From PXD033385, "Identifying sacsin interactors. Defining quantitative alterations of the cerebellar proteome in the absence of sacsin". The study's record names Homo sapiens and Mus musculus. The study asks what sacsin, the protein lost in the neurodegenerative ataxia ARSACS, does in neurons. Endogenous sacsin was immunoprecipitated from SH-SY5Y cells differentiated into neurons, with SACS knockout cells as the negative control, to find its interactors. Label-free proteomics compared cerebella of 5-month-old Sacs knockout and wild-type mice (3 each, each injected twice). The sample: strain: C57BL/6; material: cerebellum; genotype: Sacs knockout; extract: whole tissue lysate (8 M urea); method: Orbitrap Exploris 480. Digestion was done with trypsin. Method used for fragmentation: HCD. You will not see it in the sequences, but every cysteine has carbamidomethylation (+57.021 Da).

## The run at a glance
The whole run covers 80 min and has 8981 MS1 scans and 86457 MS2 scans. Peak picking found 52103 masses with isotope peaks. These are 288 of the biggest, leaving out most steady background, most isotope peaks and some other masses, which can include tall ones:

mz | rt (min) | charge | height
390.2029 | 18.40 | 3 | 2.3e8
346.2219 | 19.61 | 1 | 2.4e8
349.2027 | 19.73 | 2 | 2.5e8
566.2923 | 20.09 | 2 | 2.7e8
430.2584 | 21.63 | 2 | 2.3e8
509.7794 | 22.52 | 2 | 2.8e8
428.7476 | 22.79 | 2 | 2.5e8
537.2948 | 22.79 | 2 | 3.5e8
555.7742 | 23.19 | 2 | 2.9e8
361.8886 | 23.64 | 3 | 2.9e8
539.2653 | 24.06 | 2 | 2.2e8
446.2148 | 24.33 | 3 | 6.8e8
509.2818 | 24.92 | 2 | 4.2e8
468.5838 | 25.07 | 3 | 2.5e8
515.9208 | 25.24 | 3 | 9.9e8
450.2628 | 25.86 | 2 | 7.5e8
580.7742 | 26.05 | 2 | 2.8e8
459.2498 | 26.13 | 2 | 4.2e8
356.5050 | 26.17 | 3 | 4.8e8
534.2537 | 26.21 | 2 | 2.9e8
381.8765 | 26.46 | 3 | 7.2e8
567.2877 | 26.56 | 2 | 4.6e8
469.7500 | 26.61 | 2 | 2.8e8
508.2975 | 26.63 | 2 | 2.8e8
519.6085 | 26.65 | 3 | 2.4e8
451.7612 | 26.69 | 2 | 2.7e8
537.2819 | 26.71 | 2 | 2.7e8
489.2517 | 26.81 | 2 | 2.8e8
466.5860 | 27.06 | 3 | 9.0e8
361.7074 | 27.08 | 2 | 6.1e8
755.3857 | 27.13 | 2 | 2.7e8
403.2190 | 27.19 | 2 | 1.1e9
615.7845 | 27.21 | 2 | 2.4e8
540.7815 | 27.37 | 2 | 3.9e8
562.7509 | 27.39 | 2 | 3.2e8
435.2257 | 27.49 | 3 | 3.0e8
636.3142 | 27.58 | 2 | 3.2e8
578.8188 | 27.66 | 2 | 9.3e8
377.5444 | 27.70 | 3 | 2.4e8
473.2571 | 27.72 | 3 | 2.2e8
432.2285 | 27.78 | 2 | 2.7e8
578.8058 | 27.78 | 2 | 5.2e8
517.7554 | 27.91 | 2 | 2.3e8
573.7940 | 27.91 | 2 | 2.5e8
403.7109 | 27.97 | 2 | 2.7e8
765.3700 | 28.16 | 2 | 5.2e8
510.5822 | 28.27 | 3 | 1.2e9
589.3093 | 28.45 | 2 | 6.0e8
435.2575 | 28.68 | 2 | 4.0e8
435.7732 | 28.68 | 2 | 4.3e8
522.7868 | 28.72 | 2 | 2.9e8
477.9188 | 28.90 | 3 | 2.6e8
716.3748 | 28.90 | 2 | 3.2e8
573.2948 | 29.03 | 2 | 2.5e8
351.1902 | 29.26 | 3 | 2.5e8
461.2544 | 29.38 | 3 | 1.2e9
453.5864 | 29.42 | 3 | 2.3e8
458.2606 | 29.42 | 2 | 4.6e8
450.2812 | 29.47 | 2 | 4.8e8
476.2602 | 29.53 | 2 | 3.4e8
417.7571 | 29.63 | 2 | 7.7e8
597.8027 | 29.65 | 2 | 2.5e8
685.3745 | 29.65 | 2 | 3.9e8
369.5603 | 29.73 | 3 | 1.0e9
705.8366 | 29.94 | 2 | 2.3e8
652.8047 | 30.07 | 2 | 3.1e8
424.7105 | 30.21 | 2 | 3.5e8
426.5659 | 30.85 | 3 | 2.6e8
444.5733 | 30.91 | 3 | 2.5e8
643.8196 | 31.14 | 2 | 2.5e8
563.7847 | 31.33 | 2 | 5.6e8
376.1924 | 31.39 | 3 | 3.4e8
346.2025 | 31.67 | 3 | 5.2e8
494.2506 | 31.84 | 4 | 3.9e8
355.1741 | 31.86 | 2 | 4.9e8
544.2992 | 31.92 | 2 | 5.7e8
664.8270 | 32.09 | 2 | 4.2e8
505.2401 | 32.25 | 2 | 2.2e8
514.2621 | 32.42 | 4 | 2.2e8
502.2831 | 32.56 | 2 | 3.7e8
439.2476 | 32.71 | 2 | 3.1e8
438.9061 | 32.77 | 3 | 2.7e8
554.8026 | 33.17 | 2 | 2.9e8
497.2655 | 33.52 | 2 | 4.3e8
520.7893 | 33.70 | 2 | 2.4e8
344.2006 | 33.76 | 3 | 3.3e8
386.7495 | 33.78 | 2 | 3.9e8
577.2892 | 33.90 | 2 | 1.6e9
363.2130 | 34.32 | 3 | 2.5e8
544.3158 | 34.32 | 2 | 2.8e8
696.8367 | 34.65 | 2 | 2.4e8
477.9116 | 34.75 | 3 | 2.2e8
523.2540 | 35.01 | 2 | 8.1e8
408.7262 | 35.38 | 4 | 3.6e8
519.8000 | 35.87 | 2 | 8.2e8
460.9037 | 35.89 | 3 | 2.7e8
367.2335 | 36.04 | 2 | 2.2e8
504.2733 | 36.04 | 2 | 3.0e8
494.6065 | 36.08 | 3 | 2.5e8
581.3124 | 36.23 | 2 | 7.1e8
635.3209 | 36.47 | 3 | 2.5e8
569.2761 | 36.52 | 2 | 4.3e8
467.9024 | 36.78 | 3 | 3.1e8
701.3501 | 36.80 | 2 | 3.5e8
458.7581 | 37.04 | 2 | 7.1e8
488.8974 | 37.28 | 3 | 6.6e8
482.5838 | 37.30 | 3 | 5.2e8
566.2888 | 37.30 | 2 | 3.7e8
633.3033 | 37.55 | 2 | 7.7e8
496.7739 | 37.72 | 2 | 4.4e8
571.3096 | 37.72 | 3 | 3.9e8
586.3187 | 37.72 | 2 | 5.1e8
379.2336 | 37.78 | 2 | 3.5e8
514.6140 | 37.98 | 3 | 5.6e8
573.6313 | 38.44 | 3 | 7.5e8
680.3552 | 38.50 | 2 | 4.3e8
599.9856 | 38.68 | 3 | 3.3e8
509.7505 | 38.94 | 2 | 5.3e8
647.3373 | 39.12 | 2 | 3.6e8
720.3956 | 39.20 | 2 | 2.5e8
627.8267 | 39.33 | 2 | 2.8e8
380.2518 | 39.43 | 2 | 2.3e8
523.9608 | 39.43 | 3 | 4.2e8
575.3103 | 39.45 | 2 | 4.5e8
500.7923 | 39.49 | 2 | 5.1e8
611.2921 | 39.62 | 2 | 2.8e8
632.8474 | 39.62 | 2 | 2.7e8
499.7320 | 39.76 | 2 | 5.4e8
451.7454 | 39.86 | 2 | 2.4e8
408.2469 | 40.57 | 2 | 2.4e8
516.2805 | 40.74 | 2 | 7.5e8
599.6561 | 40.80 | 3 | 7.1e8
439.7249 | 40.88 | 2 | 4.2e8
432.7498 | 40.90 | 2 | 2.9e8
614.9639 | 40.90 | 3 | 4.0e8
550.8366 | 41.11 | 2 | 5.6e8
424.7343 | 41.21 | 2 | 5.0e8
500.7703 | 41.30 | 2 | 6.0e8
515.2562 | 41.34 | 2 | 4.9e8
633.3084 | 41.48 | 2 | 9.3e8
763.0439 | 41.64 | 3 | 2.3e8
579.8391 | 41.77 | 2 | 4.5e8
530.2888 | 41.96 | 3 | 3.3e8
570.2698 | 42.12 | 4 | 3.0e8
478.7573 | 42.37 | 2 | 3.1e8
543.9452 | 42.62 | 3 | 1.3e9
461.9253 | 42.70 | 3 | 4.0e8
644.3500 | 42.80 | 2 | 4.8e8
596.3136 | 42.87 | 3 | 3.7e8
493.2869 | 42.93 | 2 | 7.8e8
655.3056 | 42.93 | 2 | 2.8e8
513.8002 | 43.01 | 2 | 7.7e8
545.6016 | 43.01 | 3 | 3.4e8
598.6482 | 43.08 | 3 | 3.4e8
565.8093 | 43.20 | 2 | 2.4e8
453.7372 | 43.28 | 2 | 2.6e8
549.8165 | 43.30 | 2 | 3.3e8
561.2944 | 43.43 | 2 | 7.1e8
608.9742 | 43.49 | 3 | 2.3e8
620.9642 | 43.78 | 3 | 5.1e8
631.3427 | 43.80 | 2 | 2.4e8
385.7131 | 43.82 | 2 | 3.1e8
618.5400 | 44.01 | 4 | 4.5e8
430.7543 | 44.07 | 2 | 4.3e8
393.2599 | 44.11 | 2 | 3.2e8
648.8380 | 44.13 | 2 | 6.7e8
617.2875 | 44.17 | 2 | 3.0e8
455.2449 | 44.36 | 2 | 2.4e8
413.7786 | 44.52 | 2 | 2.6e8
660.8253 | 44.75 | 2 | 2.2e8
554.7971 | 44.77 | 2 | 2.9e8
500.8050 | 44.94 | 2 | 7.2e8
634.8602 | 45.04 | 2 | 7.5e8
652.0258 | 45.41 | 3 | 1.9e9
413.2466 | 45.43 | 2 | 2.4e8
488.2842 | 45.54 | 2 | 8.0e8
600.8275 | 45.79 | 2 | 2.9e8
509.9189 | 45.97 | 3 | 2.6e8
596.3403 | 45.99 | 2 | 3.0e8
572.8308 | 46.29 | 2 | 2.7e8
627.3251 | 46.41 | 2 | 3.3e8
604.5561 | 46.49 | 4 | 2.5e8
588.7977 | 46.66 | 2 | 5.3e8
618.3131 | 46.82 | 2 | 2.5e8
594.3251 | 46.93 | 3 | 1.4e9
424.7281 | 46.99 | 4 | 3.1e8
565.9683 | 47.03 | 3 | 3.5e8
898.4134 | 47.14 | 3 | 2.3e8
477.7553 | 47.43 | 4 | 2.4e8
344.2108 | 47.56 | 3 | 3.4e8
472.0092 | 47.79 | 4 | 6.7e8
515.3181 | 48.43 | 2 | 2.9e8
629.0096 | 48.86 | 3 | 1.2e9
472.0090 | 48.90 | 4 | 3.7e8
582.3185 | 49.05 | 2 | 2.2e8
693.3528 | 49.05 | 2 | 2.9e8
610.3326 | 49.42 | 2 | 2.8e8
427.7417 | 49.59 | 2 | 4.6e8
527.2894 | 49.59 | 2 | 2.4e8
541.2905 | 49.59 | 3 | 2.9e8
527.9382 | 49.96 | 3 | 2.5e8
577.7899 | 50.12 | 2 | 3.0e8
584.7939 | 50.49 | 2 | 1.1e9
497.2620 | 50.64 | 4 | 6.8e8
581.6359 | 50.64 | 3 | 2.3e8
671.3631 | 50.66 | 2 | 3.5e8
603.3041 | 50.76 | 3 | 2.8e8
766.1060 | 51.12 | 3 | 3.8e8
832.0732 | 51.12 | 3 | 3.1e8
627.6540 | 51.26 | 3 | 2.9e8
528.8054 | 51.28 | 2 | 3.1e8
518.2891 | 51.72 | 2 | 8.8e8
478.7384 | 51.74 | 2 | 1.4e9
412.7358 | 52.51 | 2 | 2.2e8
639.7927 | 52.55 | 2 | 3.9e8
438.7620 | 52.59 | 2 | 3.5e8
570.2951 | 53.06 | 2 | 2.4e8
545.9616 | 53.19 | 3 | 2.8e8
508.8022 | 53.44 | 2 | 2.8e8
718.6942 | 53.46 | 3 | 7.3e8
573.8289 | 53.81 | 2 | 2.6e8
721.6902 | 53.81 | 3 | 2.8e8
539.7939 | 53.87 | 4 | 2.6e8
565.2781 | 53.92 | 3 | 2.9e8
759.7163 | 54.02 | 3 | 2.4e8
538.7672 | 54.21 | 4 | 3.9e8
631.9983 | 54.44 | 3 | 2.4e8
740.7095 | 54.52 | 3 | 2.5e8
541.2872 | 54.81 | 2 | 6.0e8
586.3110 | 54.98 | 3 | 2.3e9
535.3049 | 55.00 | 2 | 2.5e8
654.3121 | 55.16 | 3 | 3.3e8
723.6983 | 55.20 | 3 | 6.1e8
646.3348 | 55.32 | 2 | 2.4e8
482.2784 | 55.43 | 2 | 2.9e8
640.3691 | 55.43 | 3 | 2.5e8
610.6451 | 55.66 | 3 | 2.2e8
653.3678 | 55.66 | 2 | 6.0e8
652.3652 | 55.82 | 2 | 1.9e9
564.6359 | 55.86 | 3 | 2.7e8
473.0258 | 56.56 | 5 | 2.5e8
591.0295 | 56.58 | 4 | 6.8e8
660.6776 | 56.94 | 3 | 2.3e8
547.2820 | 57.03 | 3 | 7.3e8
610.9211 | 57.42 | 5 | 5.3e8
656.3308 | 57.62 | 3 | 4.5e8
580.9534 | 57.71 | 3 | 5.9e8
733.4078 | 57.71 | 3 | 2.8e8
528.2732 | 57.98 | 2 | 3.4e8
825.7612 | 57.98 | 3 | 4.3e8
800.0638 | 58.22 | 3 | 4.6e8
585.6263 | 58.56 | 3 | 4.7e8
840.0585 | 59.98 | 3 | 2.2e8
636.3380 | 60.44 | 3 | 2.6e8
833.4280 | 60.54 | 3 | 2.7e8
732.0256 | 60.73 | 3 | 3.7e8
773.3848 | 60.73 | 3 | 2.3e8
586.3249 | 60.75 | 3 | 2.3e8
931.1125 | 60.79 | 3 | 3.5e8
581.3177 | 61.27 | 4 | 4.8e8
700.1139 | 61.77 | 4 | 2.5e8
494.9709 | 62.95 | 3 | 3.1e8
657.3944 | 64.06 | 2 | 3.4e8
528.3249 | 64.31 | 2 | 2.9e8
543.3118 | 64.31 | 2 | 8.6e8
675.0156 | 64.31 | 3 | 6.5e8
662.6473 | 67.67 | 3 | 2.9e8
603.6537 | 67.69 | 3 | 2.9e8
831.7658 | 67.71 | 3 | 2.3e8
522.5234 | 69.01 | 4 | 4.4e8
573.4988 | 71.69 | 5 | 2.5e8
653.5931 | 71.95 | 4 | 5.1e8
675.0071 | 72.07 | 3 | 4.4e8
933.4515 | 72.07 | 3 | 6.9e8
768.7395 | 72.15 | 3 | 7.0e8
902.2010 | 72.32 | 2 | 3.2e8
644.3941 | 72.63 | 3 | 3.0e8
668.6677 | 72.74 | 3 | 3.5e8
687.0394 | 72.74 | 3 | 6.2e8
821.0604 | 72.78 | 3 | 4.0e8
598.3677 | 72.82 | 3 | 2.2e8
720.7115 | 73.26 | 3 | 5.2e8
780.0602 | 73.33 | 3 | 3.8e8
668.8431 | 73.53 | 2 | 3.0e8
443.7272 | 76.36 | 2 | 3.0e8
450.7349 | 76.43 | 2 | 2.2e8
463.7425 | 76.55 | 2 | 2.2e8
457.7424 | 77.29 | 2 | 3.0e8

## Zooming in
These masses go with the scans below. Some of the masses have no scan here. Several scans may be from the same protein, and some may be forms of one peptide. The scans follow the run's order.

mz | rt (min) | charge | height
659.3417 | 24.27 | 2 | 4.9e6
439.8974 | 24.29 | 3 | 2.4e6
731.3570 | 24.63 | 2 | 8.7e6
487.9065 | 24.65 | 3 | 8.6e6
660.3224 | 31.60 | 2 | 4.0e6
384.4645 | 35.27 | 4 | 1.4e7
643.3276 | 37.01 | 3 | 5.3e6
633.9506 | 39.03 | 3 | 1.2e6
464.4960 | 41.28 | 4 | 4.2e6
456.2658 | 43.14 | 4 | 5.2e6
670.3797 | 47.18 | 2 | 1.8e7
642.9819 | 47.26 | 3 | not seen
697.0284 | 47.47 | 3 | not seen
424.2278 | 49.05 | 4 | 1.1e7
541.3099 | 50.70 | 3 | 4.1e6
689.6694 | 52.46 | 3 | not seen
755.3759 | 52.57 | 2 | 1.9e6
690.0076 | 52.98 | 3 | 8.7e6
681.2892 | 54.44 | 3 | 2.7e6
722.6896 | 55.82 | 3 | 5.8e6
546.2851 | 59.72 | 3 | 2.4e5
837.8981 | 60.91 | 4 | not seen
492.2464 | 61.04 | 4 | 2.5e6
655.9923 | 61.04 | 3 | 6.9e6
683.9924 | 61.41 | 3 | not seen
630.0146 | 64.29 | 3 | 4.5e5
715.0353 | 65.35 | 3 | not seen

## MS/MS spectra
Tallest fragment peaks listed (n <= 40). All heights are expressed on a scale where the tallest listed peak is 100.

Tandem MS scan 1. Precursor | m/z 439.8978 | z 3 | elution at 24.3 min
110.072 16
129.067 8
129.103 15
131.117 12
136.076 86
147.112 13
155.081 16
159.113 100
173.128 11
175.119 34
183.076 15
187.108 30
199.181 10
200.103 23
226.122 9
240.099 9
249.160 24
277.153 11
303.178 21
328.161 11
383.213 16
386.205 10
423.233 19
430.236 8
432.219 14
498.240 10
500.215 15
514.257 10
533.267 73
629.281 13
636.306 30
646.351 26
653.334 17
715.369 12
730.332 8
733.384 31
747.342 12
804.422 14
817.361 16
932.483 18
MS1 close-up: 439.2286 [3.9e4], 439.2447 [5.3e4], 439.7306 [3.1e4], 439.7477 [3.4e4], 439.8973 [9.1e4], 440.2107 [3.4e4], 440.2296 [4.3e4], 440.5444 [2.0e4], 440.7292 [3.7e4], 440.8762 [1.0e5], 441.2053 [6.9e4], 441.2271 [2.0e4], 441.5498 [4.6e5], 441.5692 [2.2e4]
Ions assigned: 159.113 (a2), 175.119 (y1), 187.108 (b2), 200.103 (int. AQ), 303.178 (y2), 328.161 (int. AQQ), 386.205 (b4), 432.219 (y3), 514.257 (b5), 533.267 (y4), 646.351 (y5), 715.369 (y6-18), 733.384 (y6), 804.422 (y7), 932.483 (y8)
Peptide candidates: {"SVAQQASLTEQR": "high, 99%"}
Source protein: Rap1 GTPase-GDP dissociation stimulator 1 (Rap1gds1, E9Q912)

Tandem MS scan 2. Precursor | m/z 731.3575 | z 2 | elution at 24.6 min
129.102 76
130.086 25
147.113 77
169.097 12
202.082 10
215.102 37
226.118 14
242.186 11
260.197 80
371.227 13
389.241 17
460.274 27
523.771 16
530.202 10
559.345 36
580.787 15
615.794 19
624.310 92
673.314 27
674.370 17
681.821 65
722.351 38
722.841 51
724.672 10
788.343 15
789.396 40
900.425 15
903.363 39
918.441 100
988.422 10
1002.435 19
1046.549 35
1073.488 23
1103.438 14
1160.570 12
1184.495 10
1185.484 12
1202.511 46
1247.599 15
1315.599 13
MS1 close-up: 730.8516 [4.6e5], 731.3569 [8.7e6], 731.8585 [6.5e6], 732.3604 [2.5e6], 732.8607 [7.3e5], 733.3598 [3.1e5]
Ions assigned: 129.102 (y1-18), 130.086 (y1-17), 147.113 (y1), 202.082 (int. SN), 215.102 (b2), 242.186 (y2-18), 260.197 (y2), 371.227 (y3-18), 389.241 (y3), 460.274 (y4), 523.771 (y9(2+)), 559.345 (y5), 580.787 (y10(2+)), 615.794 (y11-17(2+)), 624.310 (y11(2+)), 673.314 (b6), 674.370 (y6), 681.821 (y12(2+)), 722.351 (p-18(2+)), 722.841 (p-17(2+)), 788.343 (b7), 789.396 (y7), 900.425 (y8-18), 903.363 (b8), 918.441 (y8), 1002.435 (b9), 1160.570 (y10), 1184.495 (b11-18), 1185.484 (b11-17), 1202.511 (b11), 1247.599 (y11), 1315.599 (b12)
Peptide candidates: {"VDSNKEDDVAELK": "high, 99%"}
Source protein: Rap1 GTPase-GDP dissociation stimulator 1 (Rap1gds1, E9Q912)

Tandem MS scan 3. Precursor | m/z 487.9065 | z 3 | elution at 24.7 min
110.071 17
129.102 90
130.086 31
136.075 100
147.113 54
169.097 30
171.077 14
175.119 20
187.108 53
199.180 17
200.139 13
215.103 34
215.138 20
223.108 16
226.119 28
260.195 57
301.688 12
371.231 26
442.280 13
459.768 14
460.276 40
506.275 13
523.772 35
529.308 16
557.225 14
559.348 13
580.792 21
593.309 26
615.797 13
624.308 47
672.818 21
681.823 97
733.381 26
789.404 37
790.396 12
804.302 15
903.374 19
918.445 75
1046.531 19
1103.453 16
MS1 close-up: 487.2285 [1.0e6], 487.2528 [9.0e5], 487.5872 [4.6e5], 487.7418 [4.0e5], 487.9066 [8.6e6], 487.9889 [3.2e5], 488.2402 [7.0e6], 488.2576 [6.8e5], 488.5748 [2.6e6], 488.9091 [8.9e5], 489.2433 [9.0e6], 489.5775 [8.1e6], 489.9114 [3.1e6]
Same neutral mass as scan 2, in a different charge state and at about the same time. The peaks in common include that scan's y4, y5, y7, y8, y9(2+), y10(2+), y11(2+) and y12(2+).
Ions assigned: 129.102 (y1-18), 130.086 (y1-17), 147.113 (y1), 187.108 (a2), 215.103 (b2), 260.195 (y2), 371.231 (y3-18), 460.276 (y4), 523.772 (y9(2+)), 559.348 (y5), 580.792 (y10(2+)), 615.797 (y11-17(2+)), 624.308 (y11(2+)), 672.818 (y12-18(2+)), 681.823 (y12(2+)), 789.404 (y7), 903.374 (b8), 918.445 (y8), 1046.531 (y9)
Peptide candidates: {"VDSNKEDDVAELK": "high, 99%"}
Source protein: Rap1 GTPase-GDP dissociation stimulator 1 (Rap1gds1, E9Q912)

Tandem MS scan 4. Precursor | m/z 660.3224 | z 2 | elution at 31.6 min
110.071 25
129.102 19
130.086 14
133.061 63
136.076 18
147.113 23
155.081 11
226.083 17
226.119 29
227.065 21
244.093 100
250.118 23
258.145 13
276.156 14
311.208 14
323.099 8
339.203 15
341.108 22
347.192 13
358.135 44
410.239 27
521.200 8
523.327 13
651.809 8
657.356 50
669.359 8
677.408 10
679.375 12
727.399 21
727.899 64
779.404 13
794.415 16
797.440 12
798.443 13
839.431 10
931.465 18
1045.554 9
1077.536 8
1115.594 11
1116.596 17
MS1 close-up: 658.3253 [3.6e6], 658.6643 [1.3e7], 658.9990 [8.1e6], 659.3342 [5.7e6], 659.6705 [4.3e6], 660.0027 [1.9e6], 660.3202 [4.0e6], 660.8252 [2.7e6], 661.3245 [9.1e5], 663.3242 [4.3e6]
Ions assigned: 110.071 (H immonium), 129.102 (y1-18), 130.086 (y1-17), 136.076 (Y immonium), 147.113 (y1), 226.083 (b3-17), 258.145 (y2-18), 276.156 (y2), 651.809 (p-17(2+)), 839.431 (y6), 1077.536 (y8)
Peptide candidates: {"NGATHYWTLEK": "fairly high, 90%"}
Source protein: Kinesin-like protein KIF1A (Kif1a, P33173)

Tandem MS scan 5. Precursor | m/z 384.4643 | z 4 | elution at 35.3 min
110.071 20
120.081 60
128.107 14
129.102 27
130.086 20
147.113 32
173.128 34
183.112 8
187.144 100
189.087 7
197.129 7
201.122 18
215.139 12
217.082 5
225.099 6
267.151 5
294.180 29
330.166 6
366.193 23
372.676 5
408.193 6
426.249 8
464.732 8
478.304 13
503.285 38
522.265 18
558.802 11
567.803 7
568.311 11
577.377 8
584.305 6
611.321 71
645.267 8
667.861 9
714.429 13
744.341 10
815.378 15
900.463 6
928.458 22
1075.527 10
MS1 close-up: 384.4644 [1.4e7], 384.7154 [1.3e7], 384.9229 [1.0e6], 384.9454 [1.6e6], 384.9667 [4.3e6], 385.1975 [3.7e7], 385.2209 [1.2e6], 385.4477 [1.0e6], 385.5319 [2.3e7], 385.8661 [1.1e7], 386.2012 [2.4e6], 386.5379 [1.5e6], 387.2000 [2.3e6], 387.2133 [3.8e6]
Ions assigned: 110.071 (H immonium), 120.081 (F immonium), 129.102 (y1-18), 130.086 (y1-17), 147.113 (y1), 173.128 (a2), 183.112 (b2-18), 187.144 (int. TL-28), 189.087 (int. SE-28), 197.129 (int. TL-18), 201.122 (b2), 215.139 (int. TL), 217.082 (int. SE), 294.180 (y2), 330.166 (int. LSE), 426.249 (y7(2+)), 478.304 (y4), 503.285 (y9(2+)), 558.802 (y10-18(2+)), 567.803 (y10(2+)), 577.377 (y5), 611.321 (y11(2+)), 667.861 (y12(2+)), 714.429 (y6)
Peptide candidates: {"VTLSEGPHHVALFK": "high, 99%"}
Source protein: Dynamin-like GTPase OPA1, mitochondrial (Opa1, P58281)

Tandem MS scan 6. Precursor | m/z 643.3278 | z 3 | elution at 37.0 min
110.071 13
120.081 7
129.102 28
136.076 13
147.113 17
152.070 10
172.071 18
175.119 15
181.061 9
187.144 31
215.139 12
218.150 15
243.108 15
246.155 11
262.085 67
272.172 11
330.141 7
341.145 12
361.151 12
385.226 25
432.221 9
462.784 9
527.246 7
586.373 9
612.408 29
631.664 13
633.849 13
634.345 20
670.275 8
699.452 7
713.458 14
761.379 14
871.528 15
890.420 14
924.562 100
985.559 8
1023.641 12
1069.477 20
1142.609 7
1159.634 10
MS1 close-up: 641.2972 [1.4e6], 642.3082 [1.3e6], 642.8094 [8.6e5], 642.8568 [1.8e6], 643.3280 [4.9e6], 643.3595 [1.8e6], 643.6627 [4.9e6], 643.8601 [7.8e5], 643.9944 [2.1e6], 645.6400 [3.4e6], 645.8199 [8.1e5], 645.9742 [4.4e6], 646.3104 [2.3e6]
Ions assigned: 129.102 (y1-18), 147.113 (y1), 172.071 (b2), 218.150 (y2), 243.108 (b3), 330.141 (b4), 341.145 (int. PNE), 527.246 (int. PNEVS), 612.408 (y6), 670.275 (b7), 713.458 (y7), 871.528 (y9), 985.559 (y10), 1142.609 (y12-17), 1159.634 (y12)
Peptide candidates: {"NGASPNEVSSNGTTPLAIAK": "high, 99%"}
Source protein: Ankyrin-1 (Ank1, Q02357)

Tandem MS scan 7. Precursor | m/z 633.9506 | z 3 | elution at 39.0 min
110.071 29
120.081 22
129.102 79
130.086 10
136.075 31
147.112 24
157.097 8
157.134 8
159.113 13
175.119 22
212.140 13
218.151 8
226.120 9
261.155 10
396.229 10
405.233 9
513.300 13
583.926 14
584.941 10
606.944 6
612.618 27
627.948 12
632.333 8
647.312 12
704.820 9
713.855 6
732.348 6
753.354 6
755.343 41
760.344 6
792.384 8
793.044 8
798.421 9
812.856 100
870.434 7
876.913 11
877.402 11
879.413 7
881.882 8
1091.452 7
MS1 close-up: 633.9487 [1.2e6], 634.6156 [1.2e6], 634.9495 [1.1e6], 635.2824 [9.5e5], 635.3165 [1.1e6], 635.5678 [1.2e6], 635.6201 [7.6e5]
Ions assigned: none
Peptide candidates: none found

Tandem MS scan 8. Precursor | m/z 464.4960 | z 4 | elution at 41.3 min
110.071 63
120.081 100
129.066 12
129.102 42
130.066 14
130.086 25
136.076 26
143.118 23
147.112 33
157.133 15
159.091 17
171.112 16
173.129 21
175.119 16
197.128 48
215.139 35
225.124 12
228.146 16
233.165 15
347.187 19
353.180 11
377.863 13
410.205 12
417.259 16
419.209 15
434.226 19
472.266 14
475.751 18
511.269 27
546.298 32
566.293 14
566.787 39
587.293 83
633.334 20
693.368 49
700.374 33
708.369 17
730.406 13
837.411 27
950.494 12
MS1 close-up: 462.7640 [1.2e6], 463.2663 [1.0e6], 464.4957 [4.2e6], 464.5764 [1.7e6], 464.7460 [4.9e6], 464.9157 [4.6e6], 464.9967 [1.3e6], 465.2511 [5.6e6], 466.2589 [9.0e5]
Ions assigned: 110.071 (H immonium), 120.081 (F immonium), 129.102 (y1-18), 130.086 (y1-17), 136.076 (Y immonium), 147.112 (y1), 159.091 (W immonium), 434.226 (y8(2+)), 633.334 (y6)
Peptide candidates: {"KGYLHFLEPHTAGWAK": "low, 60%"}
Source protein: Kinesin-like protein KIF1A (Kif1a, P33173), if the peptide is right
Looks chimeric with: RAPFDLFENRK (3+, m/z 464.92): 228.146 (b2), 417.259 (y3), 472.266 (b4), 546.298 (y4), 587.293 (b5), 693.368 (y5), 700.374 (b6)

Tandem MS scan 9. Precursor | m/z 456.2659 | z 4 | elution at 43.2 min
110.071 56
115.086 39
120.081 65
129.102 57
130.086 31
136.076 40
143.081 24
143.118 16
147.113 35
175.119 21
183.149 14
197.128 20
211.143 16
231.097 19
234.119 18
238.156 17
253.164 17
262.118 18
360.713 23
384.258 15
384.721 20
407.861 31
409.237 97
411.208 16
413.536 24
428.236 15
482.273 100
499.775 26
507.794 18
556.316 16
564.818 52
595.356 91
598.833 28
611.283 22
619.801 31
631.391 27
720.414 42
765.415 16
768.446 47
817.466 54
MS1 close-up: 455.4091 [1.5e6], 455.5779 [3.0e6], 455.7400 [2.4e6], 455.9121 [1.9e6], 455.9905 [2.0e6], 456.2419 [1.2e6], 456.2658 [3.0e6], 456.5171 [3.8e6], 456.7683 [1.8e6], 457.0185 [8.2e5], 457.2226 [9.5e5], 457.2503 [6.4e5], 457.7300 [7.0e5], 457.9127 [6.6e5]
Ions assigned: 110.071 (H immonium), 120.081 (F immonium), 129.102 (y1-18), 130.086 (y1-17), 147.113 (y1), 175.119 (b3-18(2+)), 253.164 (b2-17), 262.118 (int. NF), 384.721 (y6(2+)), 482.273 (b4), 507.794 (y8(2+)), 564.818 (y9(2+)), 595.356 (b5), 631.391 (y5), 768.446 (y6)
Peptide candidates: {"IRPDIVNFVHTNLRK": "high, 99%"}
Source protein: Large ribosomal subunit protein uL4 (Rpl4, Q9D8E6)

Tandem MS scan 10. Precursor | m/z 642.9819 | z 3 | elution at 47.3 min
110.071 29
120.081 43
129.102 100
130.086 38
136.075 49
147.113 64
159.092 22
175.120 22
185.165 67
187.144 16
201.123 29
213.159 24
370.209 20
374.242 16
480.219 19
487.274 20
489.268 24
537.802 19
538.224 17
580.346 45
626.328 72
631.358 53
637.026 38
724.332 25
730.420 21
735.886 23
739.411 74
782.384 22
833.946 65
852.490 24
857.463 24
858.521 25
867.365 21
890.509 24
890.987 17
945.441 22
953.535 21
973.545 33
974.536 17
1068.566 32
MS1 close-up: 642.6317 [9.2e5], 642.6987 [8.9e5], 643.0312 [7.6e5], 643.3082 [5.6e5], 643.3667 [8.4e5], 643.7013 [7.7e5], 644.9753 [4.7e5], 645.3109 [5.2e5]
Ions assigned: none
Peptide candidates: no confident match

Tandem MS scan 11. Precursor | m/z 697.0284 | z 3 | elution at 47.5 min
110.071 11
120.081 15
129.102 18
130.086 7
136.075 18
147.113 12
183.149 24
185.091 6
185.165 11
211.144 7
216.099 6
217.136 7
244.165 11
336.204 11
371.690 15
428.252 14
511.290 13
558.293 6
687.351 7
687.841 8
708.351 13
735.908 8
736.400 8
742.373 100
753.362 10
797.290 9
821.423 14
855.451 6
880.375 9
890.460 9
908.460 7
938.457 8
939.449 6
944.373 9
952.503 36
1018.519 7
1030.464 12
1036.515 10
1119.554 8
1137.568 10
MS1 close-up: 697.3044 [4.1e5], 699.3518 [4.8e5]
Ions assigned: 110.071 (H immonium), 129.102 (y1-18), 130.086 (y1-17), 147.113 (y1), 183.149 (int. PI-28), 185.091 (int. PS), 211.144 (int. PI), 216.099 (int. SQ), 336.204 (b3), 371.690 (y7(2+)), 558.293 (y5), 708.351 (b6), 742.373 (y7), 821.423 (b7), 855.451 (y8), 890.460 (b8-18), 908.460 (b8), 952.503 (y9), 1018.519 (b9-18), 1036.515 (b9), 1119.554 (b10-18), 1137.568 (b10)
Peptide candidates: {"VVHWGELSQTPIPSGPQEK": "high, 99%"}
Source protein: Coiled-coil domain-containing protein 97 (Ccdc97, Q9DBT3)

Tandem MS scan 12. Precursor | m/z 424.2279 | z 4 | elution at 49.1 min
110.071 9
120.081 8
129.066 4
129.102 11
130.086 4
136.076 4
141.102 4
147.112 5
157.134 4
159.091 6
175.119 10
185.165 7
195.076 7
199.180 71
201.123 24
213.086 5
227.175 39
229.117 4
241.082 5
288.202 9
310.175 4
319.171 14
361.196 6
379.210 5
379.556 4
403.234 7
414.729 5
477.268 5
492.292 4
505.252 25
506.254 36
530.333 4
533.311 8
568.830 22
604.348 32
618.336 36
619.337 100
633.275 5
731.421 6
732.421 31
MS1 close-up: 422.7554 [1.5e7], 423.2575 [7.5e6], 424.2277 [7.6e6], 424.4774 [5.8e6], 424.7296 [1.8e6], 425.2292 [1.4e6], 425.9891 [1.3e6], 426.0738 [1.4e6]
Ions assigned: 110.071 (H immonium), 175.119 (y1), 241.082 (b2-18), 288.202 (y2), 379.556 (y9(3+)), 403.234 (y10(3+)), 530.333 (y4), 533.311 (y8(2+)), 568.830 (y9(2+)), 604.348 (y10(2+))
Peptide candidates: {"EEDLAALRHEIELR": "fairly high, 90%"}
Source protein: Dynamin-like GTPase OPA1, mitochondrial (Opa1, P58281)

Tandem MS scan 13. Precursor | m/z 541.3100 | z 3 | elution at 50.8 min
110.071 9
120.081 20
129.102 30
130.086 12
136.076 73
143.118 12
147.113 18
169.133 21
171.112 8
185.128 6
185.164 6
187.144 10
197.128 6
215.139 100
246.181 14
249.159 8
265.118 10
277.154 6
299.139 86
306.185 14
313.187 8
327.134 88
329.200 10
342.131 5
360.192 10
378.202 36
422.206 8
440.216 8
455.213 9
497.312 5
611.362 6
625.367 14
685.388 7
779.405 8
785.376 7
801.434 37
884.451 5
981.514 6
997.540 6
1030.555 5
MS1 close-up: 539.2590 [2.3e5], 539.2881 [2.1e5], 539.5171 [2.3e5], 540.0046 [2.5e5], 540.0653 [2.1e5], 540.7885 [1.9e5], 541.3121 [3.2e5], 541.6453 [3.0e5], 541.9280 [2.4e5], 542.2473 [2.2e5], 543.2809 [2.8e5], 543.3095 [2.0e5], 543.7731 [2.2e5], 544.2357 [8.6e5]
Ions assigned: 129.102 (y1-18), 130.086 (y1-17), 147.113 (y1), 185.128 (b2), 497.312 (b5), 625.367 (b6), 801.434 (y7)
Peptide candidates: {"LALQAQPVPDELVTK": "fairly high, 90%"}
Source protein: Ankyrin-1 (Ank1, Q02357)

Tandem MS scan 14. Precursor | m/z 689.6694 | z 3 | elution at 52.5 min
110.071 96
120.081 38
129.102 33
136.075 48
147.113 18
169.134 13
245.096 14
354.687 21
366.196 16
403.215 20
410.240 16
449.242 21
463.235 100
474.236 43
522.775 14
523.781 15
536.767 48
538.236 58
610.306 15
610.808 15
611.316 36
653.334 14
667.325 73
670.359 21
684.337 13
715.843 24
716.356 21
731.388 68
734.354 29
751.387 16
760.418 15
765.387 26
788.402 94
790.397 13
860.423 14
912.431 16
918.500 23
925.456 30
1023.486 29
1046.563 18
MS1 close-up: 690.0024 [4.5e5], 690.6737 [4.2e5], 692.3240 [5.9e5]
Ions assigned: 110.071 (H immonium), 120.081 (F immonium), 129.102 (y1-18), 147.113 (y1), 245.096 (int. PM[Oxidation]), 463.235 (b8(2+)), 474.236 (y4-64), 536.767 (b9(2+)), 538.236 (y4), 610.306 (b10(2+)), 610.808 (b10(2+) isotope), 667.325 (b11(2+)), 670.359 (y6-64), 715.843 (b12(2+)), 734.354 (y6), 765.387 (b13(2+)), 788.402 (b7), 925.456 (b8)
Peptide candidates: {"QDRFAGLHFFNPVPM[Oxidation]M[Oxidation]K": "high, 99%"}
Source protein: Hydroxyacyl-coenzyme A dehydrogenase, mitochondrial (Hadh, Q61425)
Looks chimeric with: ERPDLPPIQYEPVLCSR (3+, m/z 690.35): 611.316 (b5), 731.388 (y6), 860.423 (y7), 918.500 (b8), 1023.486 (y8), 1046.563 (b9)

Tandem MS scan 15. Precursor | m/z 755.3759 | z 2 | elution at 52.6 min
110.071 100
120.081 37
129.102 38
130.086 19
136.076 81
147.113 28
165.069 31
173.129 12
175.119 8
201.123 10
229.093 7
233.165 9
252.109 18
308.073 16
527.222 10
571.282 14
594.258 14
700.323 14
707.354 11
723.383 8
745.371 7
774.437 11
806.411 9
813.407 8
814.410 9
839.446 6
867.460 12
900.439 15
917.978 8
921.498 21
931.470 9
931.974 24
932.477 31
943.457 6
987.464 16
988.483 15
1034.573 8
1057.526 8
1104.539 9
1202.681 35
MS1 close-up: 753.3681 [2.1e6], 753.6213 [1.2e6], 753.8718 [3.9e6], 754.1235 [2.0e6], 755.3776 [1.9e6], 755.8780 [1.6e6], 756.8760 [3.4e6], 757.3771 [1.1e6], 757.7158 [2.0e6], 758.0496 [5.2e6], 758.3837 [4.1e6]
Ions assigned: 120.081 (F immonium), 129.102 (y1-18), 130.086 (y1-17), 147.113 (y1), 308.073 (b2), 774.437 (y7), 921.498 (y8), 1034.573 (y9), 1202.681 (y11)
Peptide candidates: {"M[Oxidation]CPAIFAQEVSLK": "fairly high, 90%"}
Source protein: PI-PLC X domain-containing protein 3 (Plcxd3, Q8BLJ3)

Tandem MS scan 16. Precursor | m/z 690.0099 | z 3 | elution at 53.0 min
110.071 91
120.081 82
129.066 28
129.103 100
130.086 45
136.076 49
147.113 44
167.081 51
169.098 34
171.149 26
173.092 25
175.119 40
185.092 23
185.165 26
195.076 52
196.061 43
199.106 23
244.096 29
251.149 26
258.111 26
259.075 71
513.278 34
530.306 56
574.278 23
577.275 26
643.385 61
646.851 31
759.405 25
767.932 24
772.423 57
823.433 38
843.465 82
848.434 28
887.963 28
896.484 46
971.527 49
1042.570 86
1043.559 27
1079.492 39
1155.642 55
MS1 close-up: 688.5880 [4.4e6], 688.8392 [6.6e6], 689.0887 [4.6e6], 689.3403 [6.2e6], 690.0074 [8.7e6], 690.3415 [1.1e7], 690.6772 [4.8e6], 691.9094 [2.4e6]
Ions assigned: 110.071 (H immonium), 175.119 (y1), 251.149 (int. LH), 258.111 (int. EQ), 259.075 (b2-18), 513.278 (y4-17), 530.306 (y4), 643.385 (y5), 646.851 (y11(2+)), 759.405 (y13-17(2+)), 767.932 (y13(2+)), 772.423 (y6), 823.433 (y14-17(2+)), 843.465 (y7), 887.963 (y15-17(2+)), 896.484 (y15(2+)), 971.527 (y8), 1042.570 (y9), 1079.492 (b9-18), 1155.642 (y10)
Peptide candidates: {"EM[Oxidation]EQELHLAQAEIQNLR": "high, 99%"}
Source protein: Coiled-coil domain-containing protein 136 (Ccdc136, Q3TVA9)

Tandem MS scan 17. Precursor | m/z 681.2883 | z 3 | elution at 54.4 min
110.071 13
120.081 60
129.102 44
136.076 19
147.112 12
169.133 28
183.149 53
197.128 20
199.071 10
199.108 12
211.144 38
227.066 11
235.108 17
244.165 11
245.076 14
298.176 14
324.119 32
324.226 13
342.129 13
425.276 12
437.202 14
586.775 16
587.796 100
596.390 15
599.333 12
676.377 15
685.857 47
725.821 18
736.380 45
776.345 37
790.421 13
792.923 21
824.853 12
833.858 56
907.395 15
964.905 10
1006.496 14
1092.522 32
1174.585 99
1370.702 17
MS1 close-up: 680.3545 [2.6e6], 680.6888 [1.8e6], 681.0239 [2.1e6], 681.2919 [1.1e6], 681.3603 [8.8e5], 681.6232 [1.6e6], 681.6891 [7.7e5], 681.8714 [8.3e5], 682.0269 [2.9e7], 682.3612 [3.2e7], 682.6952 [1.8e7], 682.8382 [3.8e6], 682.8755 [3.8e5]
Ions assigned: 120.081 (F immonium), 136.076 (Y immonium), 586.775 (y11(2+)), 725.821 (y13(2+)), 776.345 (y14(2+)), 824.853 (y15-18(2+)), 833.858 (y15(2+)), 907.395 (y16(2+)), 964.905 (y17(2+))
Peptide candidates: {"[Acetyl]-ADFDTYDDRAYSSFGGGR": "fairly high, 90%"}
Source protein: Eukaryotic translation initiation factor 4H (Eif4h, Q9WUK2)
Looks chimeric with: EDPLLTPVPASENPFREK (3+, m/z 680.36): 147.112 (y1), 245.076 (b2), 342.129 (b3), 676.377 (y5), 790.421 (y6), 1006.496 (y8), 1174.585 (y10), 1370.702 (y12)

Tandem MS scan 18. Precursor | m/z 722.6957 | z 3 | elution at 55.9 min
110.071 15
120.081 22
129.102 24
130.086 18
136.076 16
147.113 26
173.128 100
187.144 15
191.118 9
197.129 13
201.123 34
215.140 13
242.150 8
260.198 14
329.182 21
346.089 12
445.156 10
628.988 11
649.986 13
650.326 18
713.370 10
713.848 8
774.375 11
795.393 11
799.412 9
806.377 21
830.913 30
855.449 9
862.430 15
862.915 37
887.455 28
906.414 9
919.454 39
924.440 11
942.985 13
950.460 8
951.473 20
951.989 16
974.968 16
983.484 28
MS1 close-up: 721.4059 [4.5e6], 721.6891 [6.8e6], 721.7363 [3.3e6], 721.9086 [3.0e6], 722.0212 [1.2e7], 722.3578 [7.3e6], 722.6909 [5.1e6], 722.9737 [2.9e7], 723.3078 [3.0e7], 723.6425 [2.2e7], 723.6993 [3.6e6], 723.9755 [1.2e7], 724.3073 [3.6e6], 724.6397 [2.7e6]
Ions assigned: 129.102 (y1-18), 130.086 (y1-17), 147.113 (y1), 173.128 (a2), 187.144 (y3(2+)), 201.123 (b2), 242.150 (int. LQ), 260.198 (y2), 329.182 (b3), 774.375 (y13-64(2+)), 806.377 (y13(2+)), 830.913 (y14-64(2+)), 862.915 (y14(2+)), 887.455 (y15-64(2+)), 919.454 (y15(2+)), 974.968 (y16-17(2+)), 983.484 (y16(2+))
Peptide candidates: {"SLQLLM[Oxidation]DRVDEM[Oxidation]SQDIIK": "fairly high, 90%"}
Source protein: Eukaryotic translation initiation factor 3 subunit H (Eif3h, Q91WK2)

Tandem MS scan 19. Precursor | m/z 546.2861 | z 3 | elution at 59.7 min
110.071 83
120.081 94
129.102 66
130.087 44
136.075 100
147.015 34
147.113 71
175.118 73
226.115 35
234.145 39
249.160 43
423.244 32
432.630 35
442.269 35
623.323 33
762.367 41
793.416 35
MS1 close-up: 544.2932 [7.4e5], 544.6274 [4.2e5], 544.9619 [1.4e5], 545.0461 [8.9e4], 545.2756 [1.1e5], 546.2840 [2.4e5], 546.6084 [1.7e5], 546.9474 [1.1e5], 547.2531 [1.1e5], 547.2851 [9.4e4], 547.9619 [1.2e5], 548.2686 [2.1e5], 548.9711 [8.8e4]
Ions assigned: none
Peptide candidates: unidentified

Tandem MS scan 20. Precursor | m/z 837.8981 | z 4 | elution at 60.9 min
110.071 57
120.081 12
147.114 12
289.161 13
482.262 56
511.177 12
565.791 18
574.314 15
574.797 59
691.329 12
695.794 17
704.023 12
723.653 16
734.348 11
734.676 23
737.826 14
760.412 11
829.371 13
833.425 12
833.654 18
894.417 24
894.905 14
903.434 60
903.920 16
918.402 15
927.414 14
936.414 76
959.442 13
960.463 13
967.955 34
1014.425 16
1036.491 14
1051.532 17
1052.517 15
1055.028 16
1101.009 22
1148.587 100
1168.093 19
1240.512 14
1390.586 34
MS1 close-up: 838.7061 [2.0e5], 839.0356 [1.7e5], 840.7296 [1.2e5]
Ions assigned: 110.071 (H immonium), 120.081 (F immonium), 289.161 (y3), 565.791 (y11-18(2+)), 574.314 (y5), 574.797 (y11(2+)), 691.329 (b18(3+)), 734.348 (b19(3+)), 734.676 (b19(3+) isotope), 737.826 (b13(2+)), 760.412 (y7), 829.371 (b15-17(2+)), 833.654 (p-17(4+)), 894.417 (b16(2+)), 959.442 (b17-17(2+)), 967.955 (b17(2+)), 1014.425 (b9), 1036.491 (b18(2+)), 1051.532 (y10), 1055.028 (y19(2+)), 1101.009 (b19(2+)), 1148.587 (y11), 1168.093 (y21(2+)), 1240.512 (b11)
Peptide candidates: {"GQDHVDFSQPEPHTVLFHEPGSFSVWVGGR": "fairly high, 90%"}
Source protein: Semaphorin-7A (Sema7a, Q9QUR8)

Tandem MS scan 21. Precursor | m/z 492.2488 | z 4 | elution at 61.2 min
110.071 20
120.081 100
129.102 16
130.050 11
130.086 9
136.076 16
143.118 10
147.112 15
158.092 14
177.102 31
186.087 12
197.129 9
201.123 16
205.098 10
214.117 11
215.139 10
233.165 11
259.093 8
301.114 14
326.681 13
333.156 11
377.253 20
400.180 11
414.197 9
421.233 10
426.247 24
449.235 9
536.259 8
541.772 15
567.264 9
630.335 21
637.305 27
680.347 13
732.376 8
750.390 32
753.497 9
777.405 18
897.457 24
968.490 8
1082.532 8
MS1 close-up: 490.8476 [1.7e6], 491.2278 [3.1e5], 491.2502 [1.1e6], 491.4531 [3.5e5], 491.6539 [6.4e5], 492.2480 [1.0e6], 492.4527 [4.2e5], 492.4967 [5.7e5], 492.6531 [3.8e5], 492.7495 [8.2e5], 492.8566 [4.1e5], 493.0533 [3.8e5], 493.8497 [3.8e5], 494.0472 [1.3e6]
Ions assigned: 110.071 (H immonium), 120.081 (F immonium), 129.102 (y1-18), 130.086 (y1-17), 147.112 (y1), 158.092 (int. NA-28), 186.087 (int. NA), 197.129 (int. LT-18), 214.117 (b2), 215.139 (int. LT), 259.093 (int. EE), 301.114 (int. NEG), 333.156 (int. NAF), 400.180 (b4), 414.197 (int. NEGL), 421.233 (y3), 449.235 (y7(2+)), 536.259 (y4), 541.772 (y9(2+)), 637.305 (y5), 732.376 (y6-18), 750.390 (y6), 897.457 (y7), 968.490 (y8), 1082.532 (y9)
Peptide candidates: {"VNEGLEEINAFLTDHHK": "high, 99%"}
Source protein: PI-PLC X domain-containing protein 3 (Plcxd3, Q8BLJ3)

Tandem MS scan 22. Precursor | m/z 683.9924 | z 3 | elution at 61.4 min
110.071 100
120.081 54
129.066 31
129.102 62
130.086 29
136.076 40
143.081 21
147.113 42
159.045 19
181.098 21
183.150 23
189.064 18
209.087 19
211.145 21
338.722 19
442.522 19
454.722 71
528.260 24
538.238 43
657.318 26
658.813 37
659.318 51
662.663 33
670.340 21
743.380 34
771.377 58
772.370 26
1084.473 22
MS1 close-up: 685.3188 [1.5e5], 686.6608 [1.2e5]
Compared with scan 14, the neutral mass is about 17.03 Da lighter. Recurring here: that scan's y1 and y4. Shifted by that mass, divided by the ion's charge: that scan's b7 to 771.377, b8(2+) to 454.722, b9(2+) to 528.260, b11(2+) to 658.813.
Ions assigned: 110.071 (H immonium), 120.081 (F immonium), 129.066 (int. AG), 129.102 (y1-18), 130.086 (y1-17), 147.113 (y1), 454.722 (b8(2+)), 528.260 (b9(2+)), 538.238 (y4), 658.813 (b11(2+)), 659.318 (b11(2+) isotope), 662.663 (p-64(3+)), 743.380 (a7), 771.377 (b7)
Peptide candidates: {"[Gln->pyro-Glu]-QDRFAGLHFFNPVPM[Oxidation]M[Oxidation]K": "fairly high, 90%"}
Source protein: Hydroxyacyl-coenzyme A dehydrogenase, mitochondrial (Hadh, Q61425)

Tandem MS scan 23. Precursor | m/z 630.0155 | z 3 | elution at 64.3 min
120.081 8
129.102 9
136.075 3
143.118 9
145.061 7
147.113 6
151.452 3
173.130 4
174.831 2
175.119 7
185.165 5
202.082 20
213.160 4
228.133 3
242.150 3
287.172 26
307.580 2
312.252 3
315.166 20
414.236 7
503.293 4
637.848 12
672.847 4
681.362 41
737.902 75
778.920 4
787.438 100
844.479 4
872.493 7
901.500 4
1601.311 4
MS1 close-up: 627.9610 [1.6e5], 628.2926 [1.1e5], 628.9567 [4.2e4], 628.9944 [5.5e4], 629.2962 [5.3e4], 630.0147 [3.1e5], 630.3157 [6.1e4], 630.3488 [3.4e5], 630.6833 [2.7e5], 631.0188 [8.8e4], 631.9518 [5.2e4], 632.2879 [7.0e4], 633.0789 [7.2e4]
Ions assigned: 120.081 (F immonium), 145.061 (b2), 175.119 (y1), 185.165 (int. IV-28), 202.082 (b3), 213.160 (int. IV), 228.133 (int. GGI), 287.172 (a4), 315.166 (b4), 414.236 (b5), 503.293 (y4), 637.848 (y10(2+)), 672.847 (y11-17(2+)), 681.362 (y11(2+)), 737.902 (y12(2+)), 778.920 (y13-17(2+)), 787.438 (y13(2+)), 872.493 (y15(2+))
Peptide candidates: {"SGGIVISPFRLEELTNR": "high, 99%"}
Source protein: Coiled-coil domain-containing protein 6 (Ccdc6, D3YZP9)

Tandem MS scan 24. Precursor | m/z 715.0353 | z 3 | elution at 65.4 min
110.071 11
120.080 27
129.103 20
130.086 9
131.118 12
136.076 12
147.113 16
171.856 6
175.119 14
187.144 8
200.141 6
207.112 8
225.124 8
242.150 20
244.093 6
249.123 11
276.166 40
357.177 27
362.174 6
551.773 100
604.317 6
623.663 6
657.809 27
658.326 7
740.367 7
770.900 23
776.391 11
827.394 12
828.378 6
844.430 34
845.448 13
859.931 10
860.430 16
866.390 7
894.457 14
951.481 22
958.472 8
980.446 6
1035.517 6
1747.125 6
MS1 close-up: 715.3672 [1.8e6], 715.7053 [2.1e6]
Ions assigned: 120.080 (F immonium), 175.119 (y1), 225.124 (b2-17), 242.150 (b2), 244.093 (int. QD), 276.166 (y2), 357.177 (b3), 362.174 (int. DVF), 551.773 (y9(2+)), 657.809 (y11(2+)), 770.900 (y13(2+)), 844.430 (y14(2+)), 951.481 (y16(2+))
Peptide candidates: {"LQDVFLLPDPSGQWRDTR": "fairly high, 90%"}
Source protein: Semaphorin-7A (Sema7a, Q9QUR8)

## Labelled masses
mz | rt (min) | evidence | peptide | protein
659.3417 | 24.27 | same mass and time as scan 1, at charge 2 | SVAQQASLTEQR | Rap1gds1
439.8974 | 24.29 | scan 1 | SVAQQASLTEQR | Rap1gds1
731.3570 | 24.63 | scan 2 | VDSNKEDDVAELK | Rap1gds1
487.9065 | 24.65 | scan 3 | VDSNKEDDVAELK | Rap1gds1
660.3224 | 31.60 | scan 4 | NGATHYWTLEK | Kif1a
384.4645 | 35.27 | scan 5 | VTLSEGPHHVALFK | Opa1
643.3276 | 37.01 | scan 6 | NGASPNEVSSNGTTPLAIAK | Ank1
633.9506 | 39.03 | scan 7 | no label | -
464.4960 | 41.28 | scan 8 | KGYLHFLEPHTAGWAK (uncertain) | Kif1a, if the peptide is right
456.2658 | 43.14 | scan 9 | IRPDIVNFVHTNLRK | Rpl4
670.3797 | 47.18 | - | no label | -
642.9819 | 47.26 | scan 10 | no label | -
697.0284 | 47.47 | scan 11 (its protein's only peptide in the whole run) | VVHWGELSQTPIPSGPQEK | Ccdc97 (rests on one peptide)
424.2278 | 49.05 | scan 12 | EEDLAALRHEIELR | Opa1
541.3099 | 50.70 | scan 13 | LALQAQPVPDELVTK | Ank1
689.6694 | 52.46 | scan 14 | QDRFAGLHFFNPVPM[Oxidation]M[Oxidation]K | Hadh
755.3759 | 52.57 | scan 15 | M[Oxidation]CPAIFAQEVSLK | Plcxd3
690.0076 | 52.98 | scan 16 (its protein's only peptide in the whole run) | EM[Oxidation]EQELHLAQAEIQNLR | Ccdc136 (rests on one peptide)
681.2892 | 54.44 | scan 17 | [Acetyl]-ADFDTYDDRAYSSFGGGR | Eif4h
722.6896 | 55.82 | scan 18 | SLQLLM[Oxidation]DRVDEM[Oxidation]SQDIIK | Eif3h
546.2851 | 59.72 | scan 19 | no label | -
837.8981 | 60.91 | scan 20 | GQDHVDFSQPEPHTVLFHEPGSFSVWVGGR | Sema7a
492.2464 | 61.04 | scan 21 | VNEGLEEINAFLTDHHK | Plcxd3
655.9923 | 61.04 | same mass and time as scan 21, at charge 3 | VNEGLEEINAFLTDHHK | Plcxd3
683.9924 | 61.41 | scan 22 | [Gln->pyro-Glu]-QDRFAGLHFFNPVPM[Oxidation]M[Oxidation]K | Hadh
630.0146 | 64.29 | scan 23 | SGGIVISPFRLEELTNR | Ccdc6
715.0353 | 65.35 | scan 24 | LQDVFLLPDPSGQWRDTR | Sema7a

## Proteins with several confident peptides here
- Scans 1, 2 and 3: 2 peptides of Rap1 GTPase-GDP dissociation stimulator 1 (Rap1gds1, E9Q912). These scans cover residues 278-290 and 591-602 of its 607 residues.
- Scans 5 and 12: 2 peptides of Dynamin-like GTPase OPA1, mitochondrial (Opa1, P58281). These scans cover residues 329-342 and 353-366 of its 960 residues.
- Scans 6 and 13: 2 peptides of Ankyrin-1 (Ank1, Q02357). These scans cover residues 752-771 and 1102-1116 of its 1862 residues.
- Scans 15 and 21: 2 peptides of PI-PLC X domain-containing protein 3 (Plcxd3, Q8BLJ3). These scans cover residues 121-137 and 170-182 of its 321 residues.
- Scans 20 and 24: 2 peptides of Semaphorin-7A (Sema7a, Q9QUR8). These scans cover residues 60-89 and 301-318 of its 664 residues.